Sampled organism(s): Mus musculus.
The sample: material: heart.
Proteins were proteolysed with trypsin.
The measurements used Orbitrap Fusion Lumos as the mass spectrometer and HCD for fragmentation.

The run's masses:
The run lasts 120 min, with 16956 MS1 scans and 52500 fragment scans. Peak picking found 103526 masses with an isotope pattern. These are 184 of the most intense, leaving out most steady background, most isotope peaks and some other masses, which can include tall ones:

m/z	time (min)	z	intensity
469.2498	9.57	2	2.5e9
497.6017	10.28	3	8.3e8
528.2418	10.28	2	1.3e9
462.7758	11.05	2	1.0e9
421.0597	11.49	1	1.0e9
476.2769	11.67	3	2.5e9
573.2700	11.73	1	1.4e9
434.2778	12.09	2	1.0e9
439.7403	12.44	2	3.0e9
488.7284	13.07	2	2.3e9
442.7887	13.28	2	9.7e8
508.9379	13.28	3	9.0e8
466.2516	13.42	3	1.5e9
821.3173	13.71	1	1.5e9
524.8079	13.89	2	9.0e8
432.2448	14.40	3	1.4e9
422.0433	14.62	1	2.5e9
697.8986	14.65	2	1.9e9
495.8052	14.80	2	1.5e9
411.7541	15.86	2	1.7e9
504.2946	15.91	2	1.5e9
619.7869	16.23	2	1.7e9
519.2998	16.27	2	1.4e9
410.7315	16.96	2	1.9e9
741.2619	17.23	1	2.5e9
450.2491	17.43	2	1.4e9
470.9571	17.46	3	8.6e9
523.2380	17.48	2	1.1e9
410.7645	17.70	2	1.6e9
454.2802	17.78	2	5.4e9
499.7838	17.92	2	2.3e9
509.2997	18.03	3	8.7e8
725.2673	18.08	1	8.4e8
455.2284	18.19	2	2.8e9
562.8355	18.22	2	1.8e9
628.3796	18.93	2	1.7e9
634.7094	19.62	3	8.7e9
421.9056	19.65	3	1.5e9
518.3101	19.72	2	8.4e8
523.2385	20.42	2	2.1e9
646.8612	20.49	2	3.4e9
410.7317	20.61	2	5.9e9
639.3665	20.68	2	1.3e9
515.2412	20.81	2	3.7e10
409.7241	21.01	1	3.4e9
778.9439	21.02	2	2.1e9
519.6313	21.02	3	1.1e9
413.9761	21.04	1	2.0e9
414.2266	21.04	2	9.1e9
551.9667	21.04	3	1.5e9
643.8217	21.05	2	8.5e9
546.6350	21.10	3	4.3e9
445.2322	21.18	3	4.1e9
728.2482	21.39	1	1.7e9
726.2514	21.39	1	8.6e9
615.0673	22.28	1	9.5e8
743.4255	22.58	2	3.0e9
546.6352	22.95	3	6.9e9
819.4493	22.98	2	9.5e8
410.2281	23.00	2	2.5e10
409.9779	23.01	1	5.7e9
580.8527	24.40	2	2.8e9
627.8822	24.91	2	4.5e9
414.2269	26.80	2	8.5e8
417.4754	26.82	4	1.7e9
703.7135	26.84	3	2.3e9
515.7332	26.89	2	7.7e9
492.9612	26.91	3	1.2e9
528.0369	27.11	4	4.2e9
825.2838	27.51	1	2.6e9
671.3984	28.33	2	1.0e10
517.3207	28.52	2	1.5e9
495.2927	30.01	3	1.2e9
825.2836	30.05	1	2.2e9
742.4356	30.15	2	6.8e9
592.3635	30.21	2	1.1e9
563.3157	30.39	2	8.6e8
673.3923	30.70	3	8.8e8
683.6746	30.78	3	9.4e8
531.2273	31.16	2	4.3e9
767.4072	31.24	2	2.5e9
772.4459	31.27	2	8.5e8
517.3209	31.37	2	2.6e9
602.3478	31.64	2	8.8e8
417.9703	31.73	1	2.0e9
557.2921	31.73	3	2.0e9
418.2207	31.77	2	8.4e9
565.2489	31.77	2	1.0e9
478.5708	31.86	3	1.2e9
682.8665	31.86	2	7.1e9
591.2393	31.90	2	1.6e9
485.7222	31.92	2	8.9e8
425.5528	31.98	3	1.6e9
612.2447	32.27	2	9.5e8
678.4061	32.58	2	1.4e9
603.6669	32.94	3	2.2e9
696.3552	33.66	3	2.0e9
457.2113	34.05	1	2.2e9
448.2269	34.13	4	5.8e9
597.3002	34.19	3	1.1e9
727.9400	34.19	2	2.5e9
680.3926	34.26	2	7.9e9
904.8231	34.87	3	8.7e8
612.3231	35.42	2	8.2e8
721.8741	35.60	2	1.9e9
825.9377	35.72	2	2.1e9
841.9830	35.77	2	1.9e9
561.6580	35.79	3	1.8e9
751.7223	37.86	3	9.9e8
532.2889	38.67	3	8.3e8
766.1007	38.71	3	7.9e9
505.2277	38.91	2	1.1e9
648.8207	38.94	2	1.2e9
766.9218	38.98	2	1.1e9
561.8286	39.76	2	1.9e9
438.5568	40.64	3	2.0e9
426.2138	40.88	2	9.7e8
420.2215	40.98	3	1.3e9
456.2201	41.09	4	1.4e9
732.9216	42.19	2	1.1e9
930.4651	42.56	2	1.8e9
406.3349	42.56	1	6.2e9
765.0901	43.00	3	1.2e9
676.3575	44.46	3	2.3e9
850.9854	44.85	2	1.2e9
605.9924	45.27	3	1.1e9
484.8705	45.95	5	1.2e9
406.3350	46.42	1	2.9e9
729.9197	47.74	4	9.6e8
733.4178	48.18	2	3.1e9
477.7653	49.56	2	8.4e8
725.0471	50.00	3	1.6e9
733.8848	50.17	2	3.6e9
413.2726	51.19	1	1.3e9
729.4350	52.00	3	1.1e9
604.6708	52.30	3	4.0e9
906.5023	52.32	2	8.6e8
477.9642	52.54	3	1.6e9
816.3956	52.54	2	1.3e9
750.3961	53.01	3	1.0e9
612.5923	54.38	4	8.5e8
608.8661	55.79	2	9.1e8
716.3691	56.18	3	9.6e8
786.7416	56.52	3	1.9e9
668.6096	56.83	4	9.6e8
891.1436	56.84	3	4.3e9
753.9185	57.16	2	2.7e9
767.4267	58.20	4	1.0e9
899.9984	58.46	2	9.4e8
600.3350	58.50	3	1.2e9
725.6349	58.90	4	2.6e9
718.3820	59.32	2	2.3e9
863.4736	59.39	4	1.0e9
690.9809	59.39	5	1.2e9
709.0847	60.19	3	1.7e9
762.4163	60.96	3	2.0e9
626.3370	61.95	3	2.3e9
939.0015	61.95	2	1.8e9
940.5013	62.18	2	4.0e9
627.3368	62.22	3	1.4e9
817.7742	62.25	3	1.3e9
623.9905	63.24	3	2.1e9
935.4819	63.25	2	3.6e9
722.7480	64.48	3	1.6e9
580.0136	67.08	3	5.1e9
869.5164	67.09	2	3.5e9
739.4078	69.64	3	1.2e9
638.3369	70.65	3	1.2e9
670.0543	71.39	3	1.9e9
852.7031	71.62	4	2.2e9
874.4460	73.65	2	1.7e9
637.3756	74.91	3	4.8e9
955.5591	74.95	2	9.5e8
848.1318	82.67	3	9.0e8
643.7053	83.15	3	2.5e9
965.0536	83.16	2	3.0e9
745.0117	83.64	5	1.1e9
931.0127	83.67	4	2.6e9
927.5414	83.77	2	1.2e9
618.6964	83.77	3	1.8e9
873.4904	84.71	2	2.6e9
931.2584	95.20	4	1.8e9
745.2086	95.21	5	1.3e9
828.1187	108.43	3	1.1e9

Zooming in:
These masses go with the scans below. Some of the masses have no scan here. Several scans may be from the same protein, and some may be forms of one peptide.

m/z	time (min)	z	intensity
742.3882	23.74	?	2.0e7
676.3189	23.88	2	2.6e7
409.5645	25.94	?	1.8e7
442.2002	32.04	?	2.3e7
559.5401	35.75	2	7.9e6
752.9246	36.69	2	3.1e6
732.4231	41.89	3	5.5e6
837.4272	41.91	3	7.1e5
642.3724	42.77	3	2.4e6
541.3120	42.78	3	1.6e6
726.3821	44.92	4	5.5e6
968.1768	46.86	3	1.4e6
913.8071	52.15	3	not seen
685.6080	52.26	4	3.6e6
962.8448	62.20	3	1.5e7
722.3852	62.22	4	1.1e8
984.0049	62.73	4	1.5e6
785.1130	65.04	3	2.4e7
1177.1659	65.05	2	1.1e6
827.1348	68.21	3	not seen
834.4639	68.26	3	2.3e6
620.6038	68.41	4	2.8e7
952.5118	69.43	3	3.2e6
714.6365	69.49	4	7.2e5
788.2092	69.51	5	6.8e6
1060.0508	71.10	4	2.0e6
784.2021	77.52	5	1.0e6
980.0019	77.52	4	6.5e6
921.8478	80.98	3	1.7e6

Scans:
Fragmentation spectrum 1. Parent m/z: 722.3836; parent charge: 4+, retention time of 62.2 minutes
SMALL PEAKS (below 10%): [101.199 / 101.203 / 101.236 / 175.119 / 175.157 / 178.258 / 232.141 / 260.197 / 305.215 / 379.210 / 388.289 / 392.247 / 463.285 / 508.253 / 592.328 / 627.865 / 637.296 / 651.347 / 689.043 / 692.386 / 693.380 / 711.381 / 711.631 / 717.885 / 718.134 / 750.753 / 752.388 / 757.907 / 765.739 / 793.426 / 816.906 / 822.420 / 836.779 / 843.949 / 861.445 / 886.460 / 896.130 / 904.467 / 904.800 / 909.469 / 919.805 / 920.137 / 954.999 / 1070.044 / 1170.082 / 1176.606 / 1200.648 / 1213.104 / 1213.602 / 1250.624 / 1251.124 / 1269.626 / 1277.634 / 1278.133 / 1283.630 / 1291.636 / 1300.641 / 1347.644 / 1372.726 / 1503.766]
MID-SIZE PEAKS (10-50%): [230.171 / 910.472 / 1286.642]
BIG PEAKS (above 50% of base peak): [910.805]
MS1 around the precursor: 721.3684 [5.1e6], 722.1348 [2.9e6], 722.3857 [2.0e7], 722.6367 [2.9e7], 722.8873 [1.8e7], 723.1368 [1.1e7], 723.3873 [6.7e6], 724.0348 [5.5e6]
Peak labels: 379.21 -> y3, 692.39 -> b7^2, 508.25 -> y4, 909.47 -> b11^2, 592.33 -> b3, 175.12 -> y1, 836.78 -> b14^3, 305.22 -> intact tag, 627.87 -> b6^2, 752.39 -> y10^2, 822.42 -> b5, 718.13 -> precursor-NH3^4, 392.25 -> b1, 757.91 -> b8^2, 637.30 -> y5, 793.43 -> b9^2, 693.38 -> b4, 1372.73 -> y9, 765.74 -> y14^3, 232.14 -> y2, 463.29 -> b2, 717.89 -> precursor-H2O^4, 689.04 -> y12^3, 816.91 -> y11^2, 1200.65 -> y7, 651.35 -> y8^2, 1503.77 -> y10, 843.95 -> b10^2, 750.75 -> b12^3
Proposed sequence: [TMTpro]-SAETEK[TMTpro]EMATMK[TMTpro]EEFGR (99%)

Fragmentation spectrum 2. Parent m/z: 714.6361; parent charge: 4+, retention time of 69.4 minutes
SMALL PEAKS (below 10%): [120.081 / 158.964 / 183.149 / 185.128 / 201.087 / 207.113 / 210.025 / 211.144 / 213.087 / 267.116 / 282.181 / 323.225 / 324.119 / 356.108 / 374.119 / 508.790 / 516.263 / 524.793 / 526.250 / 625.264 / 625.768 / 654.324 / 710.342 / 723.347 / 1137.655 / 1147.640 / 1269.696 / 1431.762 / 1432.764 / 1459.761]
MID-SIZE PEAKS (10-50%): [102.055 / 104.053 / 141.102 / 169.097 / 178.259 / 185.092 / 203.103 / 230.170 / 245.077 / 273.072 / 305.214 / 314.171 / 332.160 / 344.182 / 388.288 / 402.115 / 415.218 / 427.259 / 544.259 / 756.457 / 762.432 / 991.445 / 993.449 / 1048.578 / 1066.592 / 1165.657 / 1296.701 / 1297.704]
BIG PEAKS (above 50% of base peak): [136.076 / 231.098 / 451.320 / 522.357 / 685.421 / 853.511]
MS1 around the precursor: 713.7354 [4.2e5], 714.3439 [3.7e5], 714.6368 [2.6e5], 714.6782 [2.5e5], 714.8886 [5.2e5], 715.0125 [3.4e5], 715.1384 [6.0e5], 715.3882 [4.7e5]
Peak labels: 136.08 -> immonium Y, 451.32 -> y1, 522.36 -> y2, 685.42 -> y3, 853.51 -> y5, 231.10 -> b2, 169.10 -> internal-PA, 344.18 -> b3, 427.26 -> y5^2, 203.10 -> a2, 756.46 -> y4, 141.10 -> internal-PA-CO, 332.16 -> internal-YPA, 415.22 -> b4, 314.17 -> internal-ELA, 544.26 -> b5, 104.05 -> immonium M, 305.21 -> intact tag, 102.06 -> immonium E, 526.25 -> b5-H2O, 213.09 -> b2-H2O, 201.09 -> internal-AE, 185.13 -> internal-LA, 1147.64 -> y18-H2O^2, 282.18 -> internal-PIA, 211.14 -> internal-PI, 183.15 -> internal-PI-CO, 508.79 -> y6^2, 516.26 -> a5
Proposed sequence: TELAEPIAIRPTSETVMYPAYAK[TMTpro] (90%)

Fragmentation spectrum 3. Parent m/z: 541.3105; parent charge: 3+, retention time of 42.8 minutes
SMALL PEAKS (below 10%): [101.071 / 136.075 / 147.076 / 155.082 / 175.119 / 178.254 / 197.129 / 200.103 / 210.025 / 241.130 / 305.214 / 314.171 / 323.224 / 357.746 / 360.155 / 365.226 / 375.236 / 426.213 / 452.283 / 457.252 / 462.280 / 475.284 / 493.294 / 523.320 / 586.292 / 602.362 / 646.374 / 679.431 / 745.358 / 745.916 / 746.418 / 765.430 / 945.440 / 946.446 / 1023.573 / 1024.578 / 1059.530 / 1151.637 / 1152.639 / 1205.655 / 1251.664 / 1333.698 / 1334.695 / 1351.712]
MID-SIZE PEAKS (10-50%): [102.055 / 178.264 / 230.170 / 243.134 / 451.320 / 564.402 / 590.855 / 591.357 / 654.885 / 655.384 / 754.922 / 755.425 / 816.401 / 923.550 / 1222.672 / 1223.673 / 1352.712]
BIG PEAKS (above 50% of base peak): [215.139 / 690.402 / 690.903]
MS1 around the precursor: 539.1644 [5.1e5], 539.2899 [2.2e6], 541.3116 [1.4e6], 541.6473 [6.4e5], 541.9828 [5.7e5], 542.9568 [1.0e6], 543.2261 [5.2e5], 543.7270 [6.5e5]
Peak labels: 690.90 -> y9^2 M+1, 215.14 -> a2, 690.40 -> y9^2, 243.13 -> b2, 451.32 -> y1, 564.40 -> y2, 591.36 -> y7^2 M+1, 590.86 -> y7^2, 754.92 -> y10^2, 923.55 -> y5, 655.38 -> y8^2 M+1, 654.89 -> y8^2, 102.06 -> immonium E, 305.21 -> intact tag, 457.25 -> internal-AQTR, 746.42 -> y10-H2O^2 M+1, 679.43 -> y3, 646.37 -> y8-NH3^2, 314.17 -> b3, 745.92 -> y10-H2O^2, 200.10 -> internal-AQ, 462.28 -> y5^2, 360.16 -> internal-PFD, 101.07 -> immonium Q
Proposed sequence: LEAQTRPFDLK[TMTpro] (90%)

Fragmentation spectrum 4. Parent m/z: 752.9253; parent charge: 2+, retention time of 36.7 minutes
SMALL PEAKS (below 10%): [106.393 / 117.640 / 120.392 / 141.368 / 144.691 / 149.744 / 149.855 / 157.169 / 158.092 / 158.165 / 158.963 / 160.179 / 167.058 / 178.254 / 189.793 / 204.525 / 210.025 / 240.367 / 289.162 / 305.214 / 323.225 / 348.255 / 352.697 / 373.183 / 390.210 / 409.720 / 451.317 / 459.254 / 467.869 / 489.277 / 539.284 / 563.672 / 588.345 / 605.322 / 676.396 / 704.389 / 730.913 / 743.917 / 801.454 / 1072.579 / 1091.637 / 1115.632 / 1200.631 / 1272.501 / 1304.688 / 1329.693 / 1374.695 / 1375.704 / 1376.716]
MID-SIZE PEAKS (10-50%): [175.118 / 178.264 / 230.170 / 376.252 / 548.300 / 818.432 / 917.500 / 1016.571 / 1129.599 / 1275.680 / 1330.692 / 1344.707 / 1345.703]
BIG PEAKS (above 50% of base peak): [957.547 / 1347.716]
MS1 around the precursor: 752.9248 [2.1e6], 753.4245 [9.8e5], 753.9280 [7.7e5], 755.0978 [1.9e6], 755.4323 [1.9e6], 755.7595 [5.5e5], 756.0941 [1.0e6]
Peak labels: 957.55 -> y10, 818.43 -> b6, 1129.60 -> y12, 548.30 -> b3, 917.50 -> b7, 376.25 -> b1, 1016.57 -> b8, 175.12 -> y1, 704.39 -> b5, 390.21 -> y4, 489.28 -> y5, 743.92 -> precursor-H2O^2, 373.18 -> y4-NH3, 305.21 -> intact tag, 348.26 -> a1, 588.35 -> y6, 1115.63 -> b9, 801.45 -> y8, 158.09 -> y1-NH3, 1072.58 -> y11, 676.40 -> a5, 605.32 -> b4, 289.16 -> y3
Proposed sequence: [TMTpro]-AGDGVNVVVTGGR (99%)

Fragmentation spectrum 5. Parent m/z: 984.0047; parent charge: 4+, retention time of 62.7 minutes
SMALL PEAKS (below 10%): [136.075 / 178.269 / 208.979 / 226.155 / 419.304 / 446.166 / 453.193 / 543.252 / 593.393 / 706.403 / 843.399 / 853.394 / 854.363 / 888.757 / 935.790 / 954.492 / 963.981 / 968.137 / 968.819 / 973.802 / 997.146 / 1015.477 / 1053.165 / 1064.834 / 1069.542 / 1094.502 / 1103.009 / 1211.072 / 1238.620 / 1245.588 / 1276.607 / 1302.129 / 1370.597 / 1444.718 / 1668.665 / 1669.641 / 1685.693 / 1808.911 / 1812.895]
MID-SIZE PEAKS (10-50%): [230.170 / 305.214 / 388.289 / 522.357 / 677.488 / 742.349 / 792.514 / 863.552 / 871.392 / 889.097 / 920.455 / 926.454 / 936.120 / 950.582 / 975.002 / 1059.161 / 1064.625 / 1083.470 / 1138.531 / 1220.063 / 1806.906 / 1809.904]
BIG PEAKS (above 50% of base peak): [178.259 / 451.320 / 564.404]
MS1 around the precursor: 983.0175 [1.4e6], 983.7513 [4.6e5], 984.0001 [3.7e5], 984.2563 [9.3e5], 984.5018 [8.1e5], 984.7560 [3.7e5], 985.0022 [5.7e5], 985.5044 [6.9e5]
Peak labels: 451.32 -> y1, 564.40 -> y2, 871.39 -> b7, 792.51 -> y4, 1064.63 -> y7, 1083.47 -> b9, 677.49 -> y3, 950.58 -> y6, 1220.06 -> b19^2, 863.55 -> y5, 305.21 -> intact tag, 742.35 -> b6, 1138.53 -> b18^2, 854.36 -> b7-NH3, 1276.61 -> b20^2, 136.08 -> immonium Y, 1094.50 -> b17-NH3^2, 1211.07 -> b19-H2O^2, 1103.01 -> b17^2, 843.40 -> a7, 1668.67 -> b15-NH3, 1685.69 -> b15, 543.25 -> b4, 706.40 -> internal-ADK[TMTpro]S
Proposed sequence: QREEQAEPDGTEEADK[TMTpro]SAYLM[Oxidation]GLNSADLLK[TMTpro] (90%)

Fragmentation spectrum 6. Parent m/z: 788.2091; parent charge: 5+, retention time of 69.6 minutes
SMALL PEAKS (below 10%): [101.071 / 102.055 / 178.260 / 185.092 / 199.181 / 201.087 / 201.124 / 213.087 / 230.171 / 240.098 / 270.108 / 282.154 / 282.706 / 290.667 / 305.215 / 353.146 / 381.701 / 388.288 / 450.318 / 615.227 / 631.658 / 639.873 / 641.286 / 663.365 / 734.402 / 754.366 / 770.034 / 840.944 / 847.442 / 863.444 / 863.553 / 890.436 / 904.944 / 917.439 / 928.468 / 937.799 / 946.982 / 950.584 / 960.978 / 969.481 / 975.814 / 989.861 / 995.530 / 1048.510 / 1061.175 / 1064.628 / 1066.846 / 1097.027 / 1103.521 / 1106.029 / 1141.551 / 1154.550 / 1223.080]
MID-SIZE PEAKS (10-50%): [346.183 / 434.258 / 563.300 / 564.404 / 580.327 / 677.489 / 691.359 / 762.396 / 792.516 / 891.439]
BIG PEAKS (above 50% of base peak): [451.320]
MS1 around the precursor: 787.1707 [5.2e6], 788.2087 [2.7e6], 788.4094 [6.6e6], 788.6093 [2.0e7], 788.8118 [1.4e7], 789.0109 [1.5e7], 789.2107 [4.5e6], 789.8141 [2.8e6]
Against scan 5, this peptide measures about 4.02 Da heavier. The peaks in common include scan 5's y1, y2, y3, y4, y5, y6 and y7.
Peak labels: 451.32 -> y1, 891.44 -> b5, 564.40 -> y2, 691.36 -> b3, 762.40 -> b4, 563.30 -> b2, 434.26 -> b1, 677.49 -> y3, 792.52 -> y4, 102.06 -> immonium E, 305.22 -> intact tag, 1064.63 -> y7, 863.44 -> a5, 213.09 -> internal-PD, 734.40 -> a4, 663.37 -> a3, 201.09 -> internal-AE, 1103.52 -> b7, 950.58 -> y6, 282.71 -> y2^2, 270.11 -> internal-PDG, 863.55 -> y5, 101.07 -> immonium Q, 185.09 -> internal-PD-CO
Proposed sequence: [TMTpro]-EEQAEPDGTEEADK[TMTpro]SAYLMGLNSADLLK[TMTpro] (90%)

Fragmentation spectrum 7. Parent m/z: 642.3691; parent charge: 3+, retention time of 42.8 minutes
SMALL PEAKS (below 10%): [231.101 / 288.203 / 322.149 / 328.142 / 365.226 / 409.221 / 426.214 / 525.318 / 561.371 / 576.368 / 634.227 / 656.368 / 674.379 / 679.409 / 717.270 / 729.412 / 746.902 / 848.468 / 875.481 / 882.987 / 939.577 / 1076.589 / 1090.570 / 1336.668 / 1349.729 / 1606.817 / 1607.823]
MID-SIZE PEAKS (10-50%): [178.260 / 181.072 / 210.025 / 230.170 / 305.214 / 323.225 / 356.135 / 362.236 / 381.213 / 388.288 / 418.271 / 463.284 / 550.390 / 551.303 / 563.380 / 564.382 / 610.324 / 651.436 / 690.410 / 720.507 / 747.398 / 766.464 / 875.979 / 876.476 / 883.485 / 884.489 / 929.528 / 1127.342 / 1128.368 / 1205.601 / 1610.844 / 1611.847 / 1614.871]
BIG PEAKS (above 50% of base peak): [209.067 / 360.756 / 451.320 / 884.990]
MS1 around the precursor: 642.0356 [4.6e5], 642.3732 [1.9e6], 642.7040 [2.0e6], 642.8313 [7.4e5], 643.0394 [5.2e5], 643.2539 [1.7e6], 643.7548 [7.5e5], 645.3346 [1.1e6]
Peak labels: 360.76 -> y3^2, 451.32 -> y1, 876.48 -> b6, 305.21 -> intact tag, 1205.60 -> b9, 418.27 -> y4^2, 463.28 -> b2, 720.51 -> y3, 690.41 -> b4, 362.24 -> b1, 576.37 -> b3, 525.32 -> y6^2, 1090.57 -> b8, 1349.73 -> y9
Proposed sequence: [TMTpro]-GTINGEVDDLRK[TMTpro] (99%)

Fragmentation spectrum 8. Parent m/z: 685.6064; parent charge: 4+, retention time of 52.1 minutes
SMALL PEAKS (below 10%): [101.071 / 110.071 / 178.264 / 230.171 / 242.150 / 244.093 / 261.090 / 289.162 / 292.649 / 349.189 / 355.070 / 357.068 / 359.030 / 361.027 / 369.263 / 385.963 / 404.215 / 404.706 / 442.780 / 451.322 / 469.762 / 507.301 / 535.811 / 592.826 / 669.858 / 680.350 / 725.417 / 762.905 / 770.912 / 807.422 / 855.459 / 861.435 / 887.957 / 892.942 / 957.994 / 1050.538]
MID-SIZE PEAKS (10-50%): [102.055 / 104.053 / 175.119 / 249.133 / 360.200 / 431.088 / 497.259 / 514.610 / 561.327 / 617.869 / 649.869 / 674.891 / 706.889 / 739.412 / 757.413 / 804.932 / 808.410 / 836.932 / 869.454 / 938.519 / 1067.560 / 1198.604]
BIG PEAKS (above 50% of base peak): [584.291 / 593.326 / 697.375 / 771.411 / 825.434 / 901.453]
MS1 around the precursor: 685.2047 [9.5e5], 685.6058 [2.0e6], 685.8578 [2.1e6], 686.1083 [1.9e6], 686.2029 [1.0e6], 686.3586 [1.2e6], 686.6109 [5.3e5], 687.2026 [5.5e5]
Peak labels: 771.41 -> b8^2, 584.29 -> y5, 593.33 -> b5^2, 825.43 -> y7, 697.38 -> y6, 901.45 -> b10^2, 706.89 -> b7^2, 938.52 -> y8, 649.87 -> b6^2, 1067.56 -> y9, 497.26 -> y4, 836.93 -> b9^2, 360.20 -> y3, 808.41 -> y7-NH3, 104.05 -> immonium M, 102.06 -> immonium E, 1198.60 -> y10, 175.12 -> y1, 249.13 -> y4^2, 110.07 -> immonium H, 404.71 -> y7-NH3^2, 369.26 -> b1^2, 957.99 -> b11^2, 469.76 -> y8^2, 261.09 -> internal-EM, 807.42 -> y7-H2O, 404.22 -> y7-H2O^2, 292.65 -> y5^2, 442.78 -> b2^2, 289.16 -> y2, 507.30 -> b3^2, 1050.54 -> y9-NH3, 244.09 -> internal-NE, 892.94 -> b10-NH3^2, 535.81 -> b4^2, 242.15 -> internal-IQ, 762.91 -> b8-NH3^2, 101.07 -> immonium Q, 349.19 -> y6^2, 680.35 -> y6-NH3
Proposed sequence: [TMTpro]-K[TMTpro]M[Oxidation]EGDLNEMEIQLSHANR (99%)

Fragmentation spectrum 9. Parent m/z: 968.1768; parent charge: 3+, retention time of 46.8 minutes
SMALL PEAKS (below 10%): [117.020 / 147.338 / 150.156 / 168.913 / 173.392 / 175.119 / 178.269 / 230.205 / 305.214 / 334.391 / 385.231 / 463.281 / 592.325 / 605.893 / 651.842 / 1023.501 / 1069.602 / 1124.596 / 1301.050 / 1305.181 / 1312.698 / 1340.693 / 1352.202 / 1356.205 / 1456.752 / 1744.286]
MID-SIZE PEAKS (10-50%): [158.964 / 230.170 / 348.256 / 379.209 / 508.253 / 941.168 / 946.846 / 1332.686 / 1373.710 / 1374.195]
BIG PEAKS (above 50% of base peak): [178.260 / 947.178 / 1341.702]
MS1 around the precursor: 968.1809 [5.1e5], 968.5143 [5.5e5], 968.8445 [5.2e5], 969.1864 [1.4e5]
Against scan 1, the neutral mass is about 16.00 Da heavier. Shared peaks include scan 1's b2, b3, y1, y3 and y4.
Peak labels: 947.18 -> precursor-CH4SO^3 M+1, 946.85 -> precursor-CH4SO^3, 379.21 -> y3, 508.25 -> y4, 305.21 -> intact tag, 1356.21 -> b16-NH3^2, 1069.60 -> y6, 592.33 -> b3, 175.12 -> y1, 463.28 -> b2
Proposed sequence: [TMTpro]-SAETEK[TMTpro]EM[Oxidation]ATMK[TMTpro]EEFGR (50%) / [TMTpro]-SAETEK[TMTpro]EMATM[Oxidation]K[TMTpro]EEFGR (35%)
Too few site-determining ions to place the modification firmly.

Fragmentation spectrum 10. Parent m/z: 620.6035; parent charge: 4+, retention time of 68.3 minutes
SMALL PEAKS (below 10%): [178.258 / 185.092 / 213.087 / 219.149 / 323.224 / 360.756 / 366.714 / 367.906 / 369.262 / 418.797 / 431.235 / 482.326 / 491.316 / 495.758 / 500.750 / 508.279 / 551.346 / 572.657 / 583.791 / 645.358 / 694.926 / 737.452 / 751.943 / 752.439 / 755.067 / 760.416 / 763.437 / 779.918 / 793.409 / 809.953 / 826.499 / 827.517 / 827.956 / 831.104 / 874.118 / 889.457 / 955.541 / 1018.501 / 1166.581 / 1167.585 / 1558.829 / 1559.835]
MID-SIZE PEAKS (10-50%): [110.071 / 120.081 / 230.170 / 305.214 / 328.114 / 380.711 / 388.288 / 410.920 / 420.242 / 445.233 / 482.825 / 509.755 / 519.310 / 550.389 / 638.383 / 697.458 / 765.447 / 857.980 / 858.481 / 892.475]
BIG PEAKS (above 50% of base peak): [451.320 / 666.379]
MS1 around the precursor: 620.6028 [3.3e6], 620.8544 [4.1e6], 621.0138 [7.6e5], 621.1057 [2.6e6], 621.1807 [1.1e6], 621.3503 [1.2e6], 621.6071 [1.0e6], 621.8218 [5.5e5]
Peak labels: 666.38 -> b3, 451.32 -> y1, 519.31 -> b2, 765.45 -> b4, 120.08 -> immonium F, 550.39 -> y2, 420.24 -> b1, 697.46 -> y3, 857.98 -> y9^2, 305.21 -> intact tag, 638.38 -> a3, 328.11 -> internal-PDD, 1018.50 -> internal-PDDK[TMTpro]EE, 213.09 -> internal-PD, 889.46 -> internal-PDDK[TMTpro]E, 826.50 -> y4, 737.45 -> a4, 760.42 -> internal-PDDK[TMTpro], 752.44 -> y7^2 M+1, 491.32 -> a2, 185.09 -> internal-PD-CO, 955.54 -> y5, 751.94 -> y7^2
Proposed sequence: [TMTpro]-DVFVPDDK[TMTpro]EEFVK[TMTpro] (99%)

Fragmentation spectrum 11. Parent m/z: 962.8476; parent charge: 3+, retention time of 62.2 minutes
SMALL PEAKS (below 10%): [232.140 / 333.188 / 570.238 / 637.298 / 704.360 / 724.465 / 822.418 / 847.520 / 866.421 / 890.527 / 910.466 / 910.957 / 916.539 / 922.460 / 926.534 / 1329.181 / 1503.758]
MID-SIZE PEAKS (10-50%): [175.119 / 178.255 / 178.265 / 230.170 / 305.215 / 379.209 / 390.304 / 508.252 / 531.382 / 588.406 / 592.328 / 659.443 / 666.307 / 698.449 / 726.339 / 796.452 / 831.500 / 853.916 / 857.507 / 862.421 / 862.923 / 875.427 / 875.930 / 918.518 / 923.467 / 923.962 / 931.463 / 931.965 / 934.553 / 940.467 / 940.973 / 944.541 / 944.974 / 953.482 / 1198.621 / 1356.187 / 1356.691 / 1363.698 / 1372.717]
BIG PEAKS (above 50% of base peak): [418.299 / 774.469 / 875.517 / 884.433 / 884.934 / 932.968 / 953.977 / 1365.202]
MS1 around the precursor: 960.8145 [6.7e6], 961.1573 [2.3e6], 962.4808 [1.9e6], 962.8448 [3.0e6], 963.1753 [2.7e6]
The same neutral mass as scan 1, in a different charge state and at about the same time. Recurring here: scan 1's b5, y1, y2, y3, y4, y5, y9 and y10.
Peak labels: 305.22 -> intact tag, 1356.69 -> b16^2, 379.21 -> y3, 508.25 -> y4, 592.33 -> b3, 175.12 -> y1, 1372.72 -> y9, 822.42 -> b5, 232.14 -> y2, 637.30 -> y5, 1503.76 -> y10
Proposed sequence: [TMTpro]-SAETEK[TMTpro]EMATMK[TMTpro]EEFGR (90%)

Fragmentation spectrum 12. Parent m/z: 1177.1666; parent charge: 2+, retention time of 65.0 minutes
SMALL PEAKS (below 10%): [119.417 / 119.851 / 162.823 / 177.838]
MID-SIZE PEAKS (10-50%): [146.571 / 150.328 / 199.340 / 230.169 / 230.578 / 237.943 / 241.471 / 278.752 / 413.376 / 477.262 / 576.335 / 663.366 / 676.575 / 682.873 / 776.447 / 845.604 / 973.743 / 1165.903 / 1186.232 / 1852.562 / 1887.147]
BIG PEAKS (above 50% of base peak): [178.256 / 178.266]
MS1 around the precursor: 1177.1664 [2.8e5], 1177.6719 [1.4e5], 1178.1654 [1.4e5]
Peak labels: 477.26 -> b2, 576.34 -> b3, 776.45 -> b5, 663.37 -> b4
Proposed sequence: [TMTpro]-GDVSISVEEGK[TMTpro]ENLLR (90%)

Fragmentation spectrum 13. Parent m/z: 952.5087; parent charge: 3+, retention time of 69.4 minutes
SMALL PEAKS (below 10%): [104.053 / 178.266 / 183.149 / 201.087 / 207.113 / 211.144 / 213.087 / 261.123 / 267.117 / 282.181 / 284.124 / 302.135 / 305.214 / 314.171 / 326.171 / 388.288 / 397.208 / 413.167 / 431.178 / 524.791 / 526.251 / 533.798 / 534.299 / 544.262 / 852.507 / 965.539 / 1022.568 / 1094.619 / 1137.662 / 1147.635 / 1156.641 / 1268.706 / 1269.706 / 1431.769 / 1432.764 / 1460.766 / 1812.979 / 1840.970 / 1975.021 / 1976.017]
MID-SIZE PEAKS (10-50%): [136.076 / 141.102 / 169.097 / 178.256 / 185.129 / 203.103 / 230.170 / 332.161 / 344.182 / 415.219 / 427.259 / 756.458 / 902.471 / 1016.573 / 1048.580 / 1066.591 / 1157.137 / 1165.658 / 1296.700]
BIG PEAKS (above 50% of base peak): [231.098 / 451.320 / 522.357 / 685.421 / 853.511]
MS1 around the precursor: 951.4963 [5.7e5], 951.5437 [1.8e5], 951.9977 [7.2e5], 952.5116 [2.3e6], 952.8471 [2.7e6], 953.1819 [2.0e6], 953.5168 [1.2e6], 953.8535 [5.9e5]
The same neutral mass as scan 2, at another charge and at about the same time. The peaks in common include scan 2's b4, b5, y1, y2, y3, y4, y5 and y5^2.
Peak labels: 853.51 -> y5, 522.36 -> y2, 451.32 -> y1, 231.10 -> b2, 685.42 -> y3, 344.18 -> b3, 756.46 -> y4, 169.10 -> internal-PA, 136.08 -> immonium Y, 1157.14 -> y18^2 M+1, 203.10 -> a2, 141.10 -> internal-PA-CO, 332.16 -> internal-YPA, 427.26 -> y5^2, 415.22 -> b4, 1016.57 -> y6, 185.13 -> internal-LA, 1156.64 -> y18^2, 314.17 -> internal-ELA, 544.26 -> b5, 183.15 -> internal-PI-CO, 397.21 -> b4-H2O, 305.21 -> intact tag, 526.25 -> b5-H2O, 201.09 -> internal-AE, 1094.62 -> b10, 282.18 -> internal-PIA, 213.09 -> b2-H2O, 326.17 -> b3-H2O, 261.12 -> internal-YP, 211.14 -> internal-PI, 104.05 -> immonium M
Proposed sequence: TELAEPIAIRPTSETVMYPAYAK[TMTpro] (99%)

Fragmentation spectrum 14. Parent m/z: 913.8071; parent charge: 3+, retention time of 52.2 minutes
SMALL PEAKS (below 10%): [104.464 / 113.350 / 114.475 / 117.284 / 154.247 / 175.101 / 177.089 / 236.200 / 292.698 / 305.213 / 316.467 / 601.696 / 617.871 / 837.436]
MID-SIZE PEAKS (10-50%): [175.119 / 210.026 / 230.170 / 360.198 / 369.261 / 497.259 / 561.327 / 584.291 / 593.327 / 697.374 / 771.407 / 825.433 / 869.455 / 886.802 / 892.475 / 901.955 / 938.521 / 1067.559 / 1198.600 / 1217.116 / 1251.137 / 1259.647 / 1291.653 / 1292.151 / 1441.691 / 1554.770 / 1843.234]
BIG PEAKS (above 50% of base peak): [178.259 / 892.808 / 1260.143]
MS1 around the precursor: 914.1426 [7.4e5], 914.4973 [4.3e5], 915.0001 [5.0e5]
The same neutral mass as scan 8, at another charge and at about the same time. The peaks in common include that scan's y3, y4, y5, y6, y7, y8, y9 and y10.
Peak labels: 892.81 -> precursor-CH4SO^3 M+1, 892.48 -> precursor-CH4SO^3, 584.29 -> y5, 1554.77 -> y13, 175.12 -> y1, 1198.60 -> y10, 593.33 -> b5^2, 1067.56 -> y9, 938.52 -> y8, 697.37 -> y6, 369.26 -> b1^2, 497.26 -> y4, 1441.69 -> y12, 825.43 -> y7, 771.41 -> b8^2, 1217.12 -> b16-H2O^2, 360.20 -> y3, 305.21 -> intact tag
Proposed sequence: [TMTpro]-K[TMTpro]M[Oxidation]EGDLNEMEIQLSHANR (99%)

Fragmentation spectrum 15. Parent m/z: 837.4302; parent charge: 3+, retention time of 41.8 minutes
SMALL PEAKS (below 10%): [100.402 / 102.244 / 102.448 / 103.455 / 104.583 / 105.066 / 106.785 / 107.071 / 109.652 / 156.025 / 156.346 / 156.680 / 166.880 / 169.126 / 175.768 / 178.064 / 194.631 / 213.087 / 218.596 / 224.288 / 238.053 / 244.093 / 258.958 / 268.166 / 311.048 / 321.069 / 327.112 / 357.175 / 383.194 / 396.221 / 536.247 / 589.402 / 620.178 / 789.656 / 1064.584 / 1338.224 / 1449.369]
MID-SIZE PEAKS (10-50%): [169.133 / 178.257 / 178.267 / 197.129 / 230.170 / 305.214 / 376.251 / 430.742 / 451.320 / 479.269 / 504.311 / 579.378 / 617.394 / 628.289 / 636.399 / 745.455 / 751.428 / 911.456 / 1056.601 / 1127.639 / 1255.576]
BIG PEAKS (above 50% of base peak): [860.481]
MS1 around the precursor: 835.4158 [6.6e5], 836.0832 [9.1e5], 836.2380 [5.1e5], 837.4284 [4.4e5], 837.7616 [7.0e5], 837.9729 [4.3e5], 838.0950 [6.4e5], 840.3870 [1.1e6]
Peak labels: 860.48 -> b5, 504.31 -> b2, 451.32 -> y1, 636.40 -> y3, 617.39 -> b3, 745.46 -> b4, 169.13 -> internal-PV-CO, 751.43 -> y4, 1255.58 -> y8, 911.46 -> y5, 376.25 -> b1, 628.29 -> y8^2, 579.38 -> y2, 1056.60 -> b7, 197.13 -> internal-PV, 1127.64 -> b8, 305.21 -> intact tag, 268.17 -> internal-PVA, 244.09 -> internal-QD, 321.07 -> internal-C[Carbamidomethyl]C[Carbamidomethyl], 383.19 -> internal-DPVA, 396.22 -> internal-PVAQ, 357.18 -> internal-LQD, 536.25 -> y6^2, 620.18 -> internal-PSC[Carbamidomethyl]C[Carbamidomethyl]N[Deamidated], 589.40 -> a3, 213.09 -> internal-DP
Proposed sequence: [TMTpro]-AQLQDPVAQPSC[Carbamidomethyl]C[Carbamidomethyl]N[Deamidated]GQK[TMTpro] (99%)

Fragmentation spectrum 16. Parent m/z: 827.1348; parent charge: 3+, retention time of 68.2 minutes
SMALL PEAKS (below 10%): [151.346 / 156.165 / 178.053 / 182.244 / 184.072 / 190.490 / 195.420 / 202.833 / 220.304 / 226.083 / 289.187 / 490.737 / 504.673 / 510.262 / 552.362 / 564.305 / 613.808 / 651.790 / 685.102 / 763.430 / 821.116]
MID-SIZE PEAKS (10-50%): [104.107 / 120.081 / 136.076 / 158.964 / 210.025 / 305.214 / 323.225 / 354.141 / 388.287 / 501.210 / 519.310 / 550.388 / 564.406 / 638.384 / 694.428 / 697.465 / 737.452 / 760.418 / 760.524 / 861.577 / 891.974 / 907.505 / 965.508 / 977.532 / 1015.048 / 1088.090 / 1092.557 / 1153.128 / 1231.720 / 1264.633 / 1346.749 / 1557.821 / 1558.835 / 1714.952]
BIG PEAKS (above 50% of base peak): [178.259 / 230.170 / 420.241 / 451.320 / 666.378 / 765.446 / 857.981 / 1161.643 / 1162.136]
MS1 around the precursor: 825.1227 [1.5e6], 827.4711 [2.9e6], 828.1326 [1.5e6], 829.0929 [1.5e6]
Same neutral mass as scan 10, at another charge and at about the same time. The peaks in common include that scan's b1, b2, b3, b4, y1, y2 and y9^2.
Peak labels: 666.38 -> b3, 765.45 -> b4, 451.32 -> y1, 420.24 -> b1, 857.98 -> y9^2, 519.31 -> b2, 694.43 -> y6^2, 305.21 -> intact tag, 1714.95 -> y9, 737.45 -> a4, 550.39 -> y2, 965.51 -> b11^2, 1092.56 -> b7, 977.53 -> b6, 891.97 -> b10^2, 1015.05 -> b12^2, 120.08 -> immonium F, 638.38 -> a3, 907.51 -> y10^2, 760.42 -> internal-PDDK[TMTpro]
Proposed sequence: [TMTpro]-DVFVPDDK[TMTpro]EEFVK[TMTpro] (99%)

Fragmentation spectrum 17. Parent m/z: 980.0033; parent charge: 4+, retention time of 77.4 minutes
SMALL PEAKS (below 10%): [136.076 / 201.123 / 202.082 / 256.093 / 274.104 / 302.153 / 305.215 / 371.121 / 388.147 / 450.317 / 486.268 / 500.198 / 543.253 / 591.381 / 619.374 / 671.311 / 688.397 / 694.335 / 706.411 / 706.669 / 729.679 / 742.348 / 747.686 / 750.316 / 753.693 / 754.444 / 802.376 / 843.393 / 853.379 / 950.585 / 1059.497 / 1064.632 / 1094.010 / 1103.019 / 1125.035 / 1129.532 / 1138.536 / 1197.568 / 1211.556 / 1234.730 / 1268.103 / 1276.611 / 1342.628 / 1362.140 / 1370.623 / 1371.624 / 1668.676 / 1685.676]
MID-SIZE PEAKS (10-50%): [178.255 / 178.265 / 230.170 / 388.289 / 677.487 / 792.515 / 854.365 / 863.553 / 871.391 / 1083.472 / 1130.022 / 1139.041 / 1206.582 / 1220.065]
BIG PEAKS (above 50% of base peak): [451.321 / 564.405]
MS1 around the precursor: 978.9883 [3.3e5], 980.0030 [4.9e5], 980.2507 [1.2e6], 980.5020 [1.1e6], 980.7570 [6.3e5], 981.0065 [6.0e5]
Relative to scan 5, the neutral mass is about 16.01 Da lighter. The peaks in common include scan 5's b20^2, y1, y2, y3, y4, y5, y6 and y7.
Peak labels: 451.32 -> y1, 564.41 -> y2, 871.39 -> b7, 792.52 -> y4, 677.49 -> y3, 1083.47 -> b9, 1139.04 -> b18^2 M+1, 1220.07 -> b19^2, 863.55 -> y5, 1130.02 -> b18-NH3^2, 854.37 -> b7-NH3, 1064.63 -> y7, 843.39 -> a7, 305.22 -> intact tag, 950.59 -> y6, 1211.56 -> b19-NH3^2, 202.08 -> internal-NS, 742.35 -> b6, 136.08 -> immonium Y, 1276.61 -> b20^2, 1268.10 -> b20-NH3^2, 388.15 -> internal-NSAD, 1138.54 -> b18^2, 543.25 -> b4, 274.10 -> internal-DGT, 853.38 -> b7-H2O, 302.15 -> internal-LMG, 1094.01 -> b17-H2O^2, 1103.02 -> b17^2, 256.09 -> internal-DGT-H2O, 1059.50 -> b16^2, 619.37 -> internal-ADK[TMTpro], 1668.68 -> b15-NH3, 1129.53 -> b18-H2O^2, 1234.73 -> y9, 706.67 -> b16^3, 500.20 -> internal-PDGTE, 706.41 -> internal-ADK[TMTpro]S, 1685.68 -> b15, 754.44 -> internal-K[TMTpro]SAY, 750.32 -> b13^2, 591.38 -> internal-K[TMTpro]SA, 671.31 -> b5
Proposed sequence: QREEQAEPDGTEEADK[TMTpro]SAYLMGLNSADLLK[TMTpro] (99%)

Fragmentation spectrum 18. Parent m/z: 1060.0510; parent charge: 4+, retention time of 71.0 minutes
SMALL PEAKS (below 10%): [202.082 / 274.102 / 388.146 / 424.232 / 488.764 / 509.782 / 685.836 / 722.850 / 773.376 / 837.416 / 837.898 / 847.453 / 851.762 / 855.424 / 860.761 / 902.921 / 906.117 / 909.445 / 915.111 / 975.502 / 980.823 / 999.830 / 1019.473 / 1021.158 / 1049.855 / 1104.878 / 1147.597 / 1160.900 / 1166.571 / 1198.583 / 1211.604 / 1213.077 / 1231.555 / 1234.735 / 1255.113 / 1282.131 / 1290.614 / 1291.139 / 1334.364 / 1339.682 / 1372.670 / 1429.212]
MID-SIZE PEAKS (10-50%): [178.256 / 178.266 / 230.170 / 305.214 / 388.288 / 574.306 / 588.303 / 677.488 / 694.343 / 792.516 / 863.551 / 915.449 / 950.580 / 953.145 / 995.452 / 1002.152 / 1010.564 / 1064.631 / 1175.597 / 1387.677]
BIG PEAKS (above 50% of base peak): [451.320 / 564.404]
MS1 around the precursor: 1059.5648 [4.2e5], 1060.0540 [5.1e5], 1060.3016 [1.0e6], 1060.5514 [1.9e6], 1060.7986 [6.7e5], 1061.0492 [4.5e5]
Compared with scan 5, this peptide measures about 304.19 Da heavier. Shared peaks include scan 5's y1, y2, y3, y4, y5, y6 and y7. Shifted by that mass, divided by the ion's charge: that scan's b4 to 847.45, b7 to 1175.60, b9 to 1387.68, b17^2 to 1255.11.
Peak labels: 451.32 -> y1, 564.40 -> y2, 694.34 -> b9^2, 792.52 -> y4, 677.49 -> y3, 588.30 -> b7^2, 1175.60 -> b7, 915.45 -> b19^3 M+1, 863.55 -> y5, 1064.63 -> y7, 950.58 -> y6, 305.21 -> intact tag, 1387.68 -> b9, 995.45 -> b15^2, 915.11 -> b19^3, 837.90 -> b12^2, 860.76 -> b18^3, 1282.13 -> b18-NH3^2, 1147.60 -> a7, 773.38 -> b11^2, 722.85 -> b10^2, 1234.74 -> y9, 1211.60 -> b16^2, 388.15 -> internal-NSAD, 274.10 -> internal-DGT, 202.08 -> internal-NS, 1255.11 -> b17^2, 847.45 -> b4, 424.23 -> b4^2, 685.84 -> b9-NH3^2
Proposed sequence: [TMTpro]-QREEQAEPDGTEEADK[TMTpro]SAYLM[Oxidation]GLNSADLLK[TMTpro] (99%)

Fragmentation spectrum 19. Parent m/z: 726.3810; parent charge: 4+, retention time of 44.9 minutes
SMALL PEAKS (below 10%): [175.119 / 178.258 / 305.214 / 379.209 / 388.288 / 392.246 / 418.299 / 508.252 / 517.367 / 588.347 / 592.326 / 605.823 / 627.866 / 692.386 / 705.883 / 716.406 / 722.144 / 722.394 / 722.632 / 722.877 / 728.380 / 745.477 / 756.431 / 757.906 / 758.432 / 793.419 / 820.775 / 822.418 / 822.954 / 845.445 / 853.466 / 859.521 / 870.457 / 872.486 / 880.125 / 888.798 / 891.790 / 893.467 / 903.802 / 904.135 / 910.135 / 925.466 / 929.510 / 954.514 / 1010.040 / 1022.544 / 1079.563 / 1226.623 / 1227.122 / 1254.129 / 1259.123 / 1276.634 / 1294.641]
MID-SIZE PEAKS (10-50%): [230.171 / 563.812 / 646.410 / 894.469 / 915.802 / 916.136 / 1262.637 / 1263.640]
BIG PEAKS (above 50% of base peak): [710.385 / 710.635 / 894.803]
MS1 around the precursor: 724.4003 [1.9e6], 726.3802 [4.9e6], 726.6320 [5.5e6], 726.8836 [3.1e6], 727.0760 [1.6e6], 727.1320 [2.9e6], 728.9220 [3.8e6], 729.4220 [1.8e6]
Against scan 11, the neutral mass is about 15.97 Da heavier. Recurring here: that scan's b3, b5, y1, y3 and y4.
Peak labels: 710.64 -> precursor-CH4SO^4 M+1, 710.39 -> precursor-CH4SO^4, 692.39 -> b7^2, 379.21 -> y3, 175.12 -> y1, 305.21 -> intact tag, 508.25 -> y4, 910.14 -> b16^3, 592.33 -> b3, 793.42 -> b9^2, 822.42 -> b5, 757.91 -> b8^2, 627.87 -> b6^2, 392.25 -> b1
Proposed sequence: [TMTpro]-SAETEK[TMTpro]EMATM[Oxidation]K[TMTpro]EEFGR (85%)

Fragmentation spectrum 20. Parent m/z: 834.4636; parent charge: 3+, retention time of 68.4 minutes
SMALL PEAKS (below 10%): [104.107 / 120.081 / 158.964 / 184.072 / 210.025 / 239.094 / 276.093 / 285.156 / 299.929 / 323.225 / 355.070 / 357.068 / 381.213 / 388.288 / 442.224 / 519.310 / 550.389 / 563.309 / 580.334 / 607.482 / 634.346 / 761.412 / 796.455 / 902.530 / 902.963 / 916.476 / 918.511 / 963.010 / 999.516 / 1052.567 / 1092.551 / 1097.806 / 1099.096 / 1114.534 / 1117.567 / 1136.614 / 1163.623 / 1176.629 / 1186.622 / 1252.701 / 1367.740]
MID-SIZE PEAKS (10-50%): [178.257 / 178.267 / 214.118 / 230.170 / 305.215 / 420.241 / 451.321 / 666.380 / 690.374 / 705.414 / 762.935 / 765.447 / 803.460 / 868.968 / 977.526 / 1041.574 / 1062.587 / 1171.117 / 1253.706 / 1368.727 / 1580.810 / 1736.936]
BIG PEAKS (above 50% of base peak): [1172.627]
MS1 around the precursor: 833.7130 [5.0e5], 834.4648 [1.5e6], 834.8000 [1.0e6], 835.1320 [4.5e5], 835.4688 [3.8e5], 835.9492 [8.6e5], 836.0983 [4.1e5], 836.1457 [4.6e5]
Relative to scan 10, the neutral mass is about 21.98 Da heavier. Recurring here: that scan's b1, b2, b3, b4, y1 and y2. Moved by the same mass, divided by the ion's charge: that scan's y9^2 to 868.97.
Peak labels: 451.32 -> y1, 420.24 -> b1, 762.94 -> b8^2, 666.38 -> b3, 705.41 -> y6^2, 765.45 -> b4, 868.97 -> y9^2, 305.22 -> intact tag, 1041.57 -> y12^2, 1736.94 -> y9, 977.53 -> b6, 1092.55 -> b7, 519.31 -> b2, 120.08 -> immonium F, 550.39 -> y2, 918.51 -> y10^2, 902.96 -> b10^2
Proposed sequence: [TMTpro]-DVFVPDDK[TMTpro]EEFVK[TMTpro] + a sodium ion in place of a proton (+21.982 Da) (site open) (90%)

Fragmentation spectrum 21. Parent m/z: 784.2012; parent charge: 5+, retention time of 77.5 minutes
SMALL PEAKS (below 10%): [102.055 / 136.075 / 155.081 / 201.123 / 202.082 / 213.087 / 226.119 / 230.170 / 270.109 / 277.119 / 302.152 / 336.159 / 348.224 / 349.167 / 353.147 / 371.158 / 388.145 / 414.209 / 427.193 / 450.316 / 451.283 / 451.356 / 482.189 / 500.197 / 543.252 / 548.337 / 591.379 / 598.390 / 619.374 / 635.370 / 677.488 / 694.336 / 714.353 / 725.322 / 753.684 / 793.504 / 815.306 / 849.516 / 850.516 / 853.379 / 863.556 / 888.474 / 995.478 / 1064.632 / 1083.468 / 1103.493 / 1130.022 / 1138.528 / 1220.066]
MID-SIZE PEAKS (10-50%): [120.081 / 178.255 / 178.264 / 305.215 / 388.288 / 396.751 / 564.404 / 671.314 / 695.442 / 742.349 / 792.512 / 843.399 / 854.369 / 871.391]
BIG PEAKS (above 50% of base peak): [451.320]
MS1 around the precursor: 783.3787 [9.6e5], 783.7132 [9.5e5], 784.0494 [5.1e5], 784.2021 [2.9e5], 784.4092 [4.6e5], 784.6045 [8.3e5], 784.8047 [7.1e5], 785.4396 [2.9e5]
The same neutral mass as scan 17, in a different charge state and at about the same time. Recurring here: scan 17's b18^2, b19^2, y1, y2, y3, y4, y5 and y7.
Peak labels: 451.32 -> y1, 564.40 -> y2, 871.39 -> b7, 792.51 -> y4, 742.35 -> b6, 305.22 -> intact tag, 671.31 -> b5, 854.37 -> b7-NH3, 843.40 -> a7, 677.49 -> y3, 853.38 -> b7-H2O, 714.35 -> a6, 136.08 -> immonium Y, 543.25 -> b4, 102.06 -> immonium E, 1083.47 -> b9, 1220.07 -> b19^2, 270.11 -> internal-PDG, 336.16 -> b5^2, 213.09 -> internal-PD, 202.08 -> internal-NS, 725.32 -> b6-NH3, 371.16 -> internal-PDGT, 548.34 -> internal-DK[TMTpro], 500.20 -> internal-PDGTE, 388.15 -> internal-NSAD, 1138.53 -> b18^2, 863.56 -> y5, 1130.02 -> b18-NH3^2, 414.21 -> b3, 635.37 -> internal-DK[TMTpro]S, 427.19 -> b7-H2O^2, 302.15 -> internal-LMG, 619.37 -> internal-ADK[TMTpro], 1064.63 -> y7, 591.38 -> internal-K[TMTpro]SA
Proposed sequence: QREEQAEPDGTEEADK[TMTpro]SAYLMGLNSADLLK[TMTpro] (90%)

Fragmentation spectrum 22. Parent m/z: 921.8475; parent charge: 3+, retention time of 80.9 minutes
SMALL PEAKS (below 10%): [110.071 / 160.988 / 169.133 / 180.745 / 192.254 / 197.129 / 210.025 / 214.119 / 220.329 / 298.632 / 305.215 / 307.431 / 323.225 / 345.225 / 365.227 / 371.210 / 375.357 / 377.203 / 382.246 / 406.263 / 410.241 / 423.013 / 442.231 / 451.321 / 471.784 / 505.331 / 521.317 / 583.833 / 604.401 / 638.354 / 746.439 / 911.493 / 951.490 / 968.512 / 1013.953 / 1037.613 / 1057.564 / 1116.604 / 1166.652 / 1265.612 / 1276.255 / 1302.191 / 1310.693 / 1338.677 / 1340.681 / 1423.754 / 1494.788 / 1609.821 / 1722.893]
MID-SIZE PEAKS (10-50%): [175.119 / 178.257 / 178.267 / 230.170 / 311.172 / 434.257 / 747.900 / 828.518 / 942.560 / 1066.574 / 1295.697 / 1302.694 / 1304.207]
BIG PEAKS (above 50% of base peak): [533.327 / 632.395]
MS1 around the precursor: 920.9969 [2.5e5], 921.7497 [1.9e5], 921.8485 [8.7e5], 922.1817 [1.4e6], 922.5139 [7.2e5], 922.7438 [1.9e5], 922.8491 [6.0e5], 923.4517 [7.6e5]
Peak labels: 632.40 -> b3, 533.33 -> b2, 434.26 -> b1, 311.17 -> internal-PVN, 747.90 -> y10^2, 1066.57 -> y16^2, 942.56 -> b6, 828.52 -> b5, 175.12 -> y1, 1295.70 -> y8, 1722.89 -> y12, 1423.75 -> y9, 1037.61 -> y6, 1609.82 -> y11, 1494.79 -> y10, 305.22 -> intact tag, 1166.65 -> y7, 345.23 -> y3, 604.40 -> a3, 911.49 -> y13^2, 1057.56 -> y16-H2O^2, 406.26 -> a1, 442.23 -> internal-NVLD, 169.13 -> internal-VP-CO, 410.24 -> internal-VPVN, 638.35 -> internal-PVNVLD, 505.33 -> a2, 583.83 -> y7^2, 968.51 -> y14^2, 214.12 -> internal-VN, 197.13 -> internal-VP
Proposed sequence: [TMTpro]-EVVPVNVLDAQEEMK[TMTpro]EVAR (99%)

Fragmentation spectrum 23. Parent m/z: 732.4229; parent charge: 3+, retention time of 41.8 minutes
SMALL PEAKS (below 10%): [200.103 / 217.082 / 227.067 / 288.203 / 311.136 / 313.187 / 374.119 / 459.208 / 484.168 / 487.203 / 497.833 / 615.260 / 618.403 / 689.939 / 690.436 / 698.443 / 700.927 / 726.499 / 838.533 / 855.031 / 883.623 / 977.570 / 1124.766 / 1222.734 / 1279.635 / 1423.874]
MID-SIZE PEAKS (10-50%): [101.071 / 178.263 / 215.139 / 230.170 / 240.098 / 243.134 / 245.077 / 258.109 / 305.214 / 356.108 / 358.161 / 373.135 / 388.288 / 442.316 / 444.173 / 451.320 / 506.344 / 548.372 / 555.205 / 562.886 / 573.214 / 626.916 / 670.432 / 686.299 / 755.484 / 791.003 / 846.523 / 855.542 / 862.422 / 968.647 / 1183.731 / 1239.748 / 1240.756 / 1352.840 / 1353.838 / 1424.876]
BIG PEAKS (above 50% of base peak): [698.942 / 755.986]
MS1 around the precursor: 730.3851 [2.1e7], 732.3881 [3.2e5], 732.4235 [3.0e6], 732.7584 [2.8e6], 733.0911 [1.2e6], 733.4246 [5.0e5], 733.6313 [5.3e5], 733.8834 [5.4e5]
Peak labels: 698.94 -> y7^2, 755.99 -> y8^2 M+1, 755.48 -> y8^2, 451.32 -> y1, 791.00 -> y9^2, 215.14 -> a2, 562.89 -> y4^2, 245.08 -> internal-ED, 243.13 -> b2, 670.43 -> y6^2, 358.16 -> b3, 373.14 -> internal-DEQ, 506.34 -> y3^2, 305.21 -> intact tag, 444.17 -> internal-DEQA, 442.32 -> y2^2, 626.92 -> y5^2, 240.10 -> internal-EQ-H2O, 258.11 -> internal-EQ, 356.11 -> internal-EDE-H2O, 686.30 -> b6, 846.52 -> y10-NH3^2, 101.07 -> immonium Q, 690.44 -> y7-H2O^2 M+1, 883.62 -> y2, 487.20 -> b4, 227.07 -> internal-ED-H2O, 618.40 -> y5-NH3^2, 1124.77 -> y4, 855.03 -> y10^2, 313.19 -> internal-QAL, 689.94 -> y7-H2O^2, 374.12 -> internal-EDE, 615.26 -> b5, 200.10 -> internal-QA, 217.08 -> internal-ED-CO, 497.83 -> y3-NH3^2, 459.21 -> a4
Proposed sequence: IEDEQALGSQLQK[TMTpro]K[TMTpro] (99%)

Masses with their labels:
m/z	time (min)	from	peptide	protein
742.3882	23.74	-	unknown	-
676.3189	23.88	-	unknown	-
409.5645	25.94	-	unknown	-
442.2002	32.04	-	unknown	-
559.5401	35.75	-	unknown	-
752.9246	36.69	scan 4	[TMTpro]-AGDGVNVVVTGGR	Emilin2
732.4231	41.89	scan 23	IEDEQALGSQLQK[TMTpro]K[TMTpro]	Myh7
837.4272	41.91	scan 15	[TMTpro]-AQLQDPVAQPSC[Carbamidomethyl]C[Carbamidomethyl]N[Deamidated]GQK[TMTpro]	Emilin2
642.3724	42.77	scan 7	[TMTpro]-GTINGEVDDLRK[TMTpro]	Emilin2
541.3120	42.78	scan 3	LEAQTRPFDLK[TMTpro]	Myh7
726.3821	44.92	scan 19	[TMTpro]-SAETEK[TMTpro]EMATM[Oxidation]K[TMTpro]EEFGR	Myh7
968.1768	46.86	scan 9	[TMTpro]-SAETEK[TMTpro]EM[Oxidation]ATMK[TMTpro]EEFGR (site uncertain)	Myh7
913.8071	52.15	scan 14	[TMTpro]-K[TMTpro]M[Oxidation]EGDLNEMEIQLSHANR	Myh7
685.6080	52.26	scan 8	[TMTpro]-K[TMTpro]M[Oxidation]EGDLNEMEIQLSHANR	Myh7
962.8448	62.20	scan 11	[TMTpro]-SAETEK[TMTpro]EMATMK[TMTpro]EEFGR	Myh7
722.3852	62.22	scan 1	[TMTpro]-SAETEK[TMTpro]EMATMK[TMTpro]EEFGR	Myh7
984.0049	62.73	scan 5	QREEQAEPDGTEEADK[TMTpro]SAYLM[Oxidation]GLNSADLLK[TMTpro]	Myh7
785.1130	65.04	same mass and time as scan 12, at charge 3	[TMTpro]-GDVSISVEEGK[TMTpro]ENLLR	Eprs1
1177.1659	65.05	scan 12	[TMTpro]-GDVSISVEEGK[TMTpro]ENLLR	Eprs1
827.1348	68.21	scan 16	[TMTpro]-DVFVPDDK[TMTpro]EEFVK[TMTpro]	Myh7
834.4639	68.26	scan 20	[TMTpro]-DVFVPDDK[TMTpro]EEFVK[TMTpro] with a sodium ion in place of a proton (+21.982 Da); the site is not settled	Myh7
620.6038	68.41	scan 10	[TMTpro]-DVFVPDDK[TMTpro]EEFVK[TMTpro]	Myh7
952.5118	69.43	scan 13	TELAEPIAIRPTSETVMYPAYAK[TMTpro]	Eprs1
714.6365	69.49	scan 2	TELAEPIAIRPTSETVMYPAYAK[TMTpro]	Eprs1
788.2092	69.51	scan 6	[TMTpro]-EEQAEPDGTEEADK[TMTpro]SAYLMGLNSADLLK[TMTpro]	Myh7
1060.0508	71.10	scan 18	[TMTpro]-QREEQAEPDGTEEADK[TMTpro]SAYLM[Oxidation]GLNSADLLK[TMTpro]	Myh7
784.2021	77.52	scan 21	QREEQAEPDGTEEADK[TMTpro]SAYLMGLNSADLLK[TMTpro]	Myh7
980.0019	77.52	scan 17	QREEQAEPDGTEEADK[TMTpro]SAYLMGLNSADLLK[TMTpro]	Myh7
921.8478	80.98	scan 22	[TMTpro]-EVVPVNVLDAQEEMK[TMTpro]EVAR	Eprs1

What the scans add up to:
- Scans 1, 3, 5, 6, 8, 9, 10, 11, 14, 16, 17, 18, 19, 20, 21 and 23: 7 peptides of Myosin-7 (Myh7, Q91Z83). These scans cover residues 24-34, 36-48, 368-397, 842-858, 1094-1107 and 1617-1634 of its 1935 residues.
- Scans 2, 12, 13 and 22: 3 peptides of Bifunctional glutamate/proline--tRNA ligase (Eprs1, Q8CGC7). These scans cover residues 26-41, 514-532 and 1110-1132 of its 1512 residues.
- Scans 4, 7 and 15: 3 peptides of EMILIN-2 (Emilin2, Q8K482). These scans cover residues 390-406, 482-493 and 1037-1049 of its 1074 residues.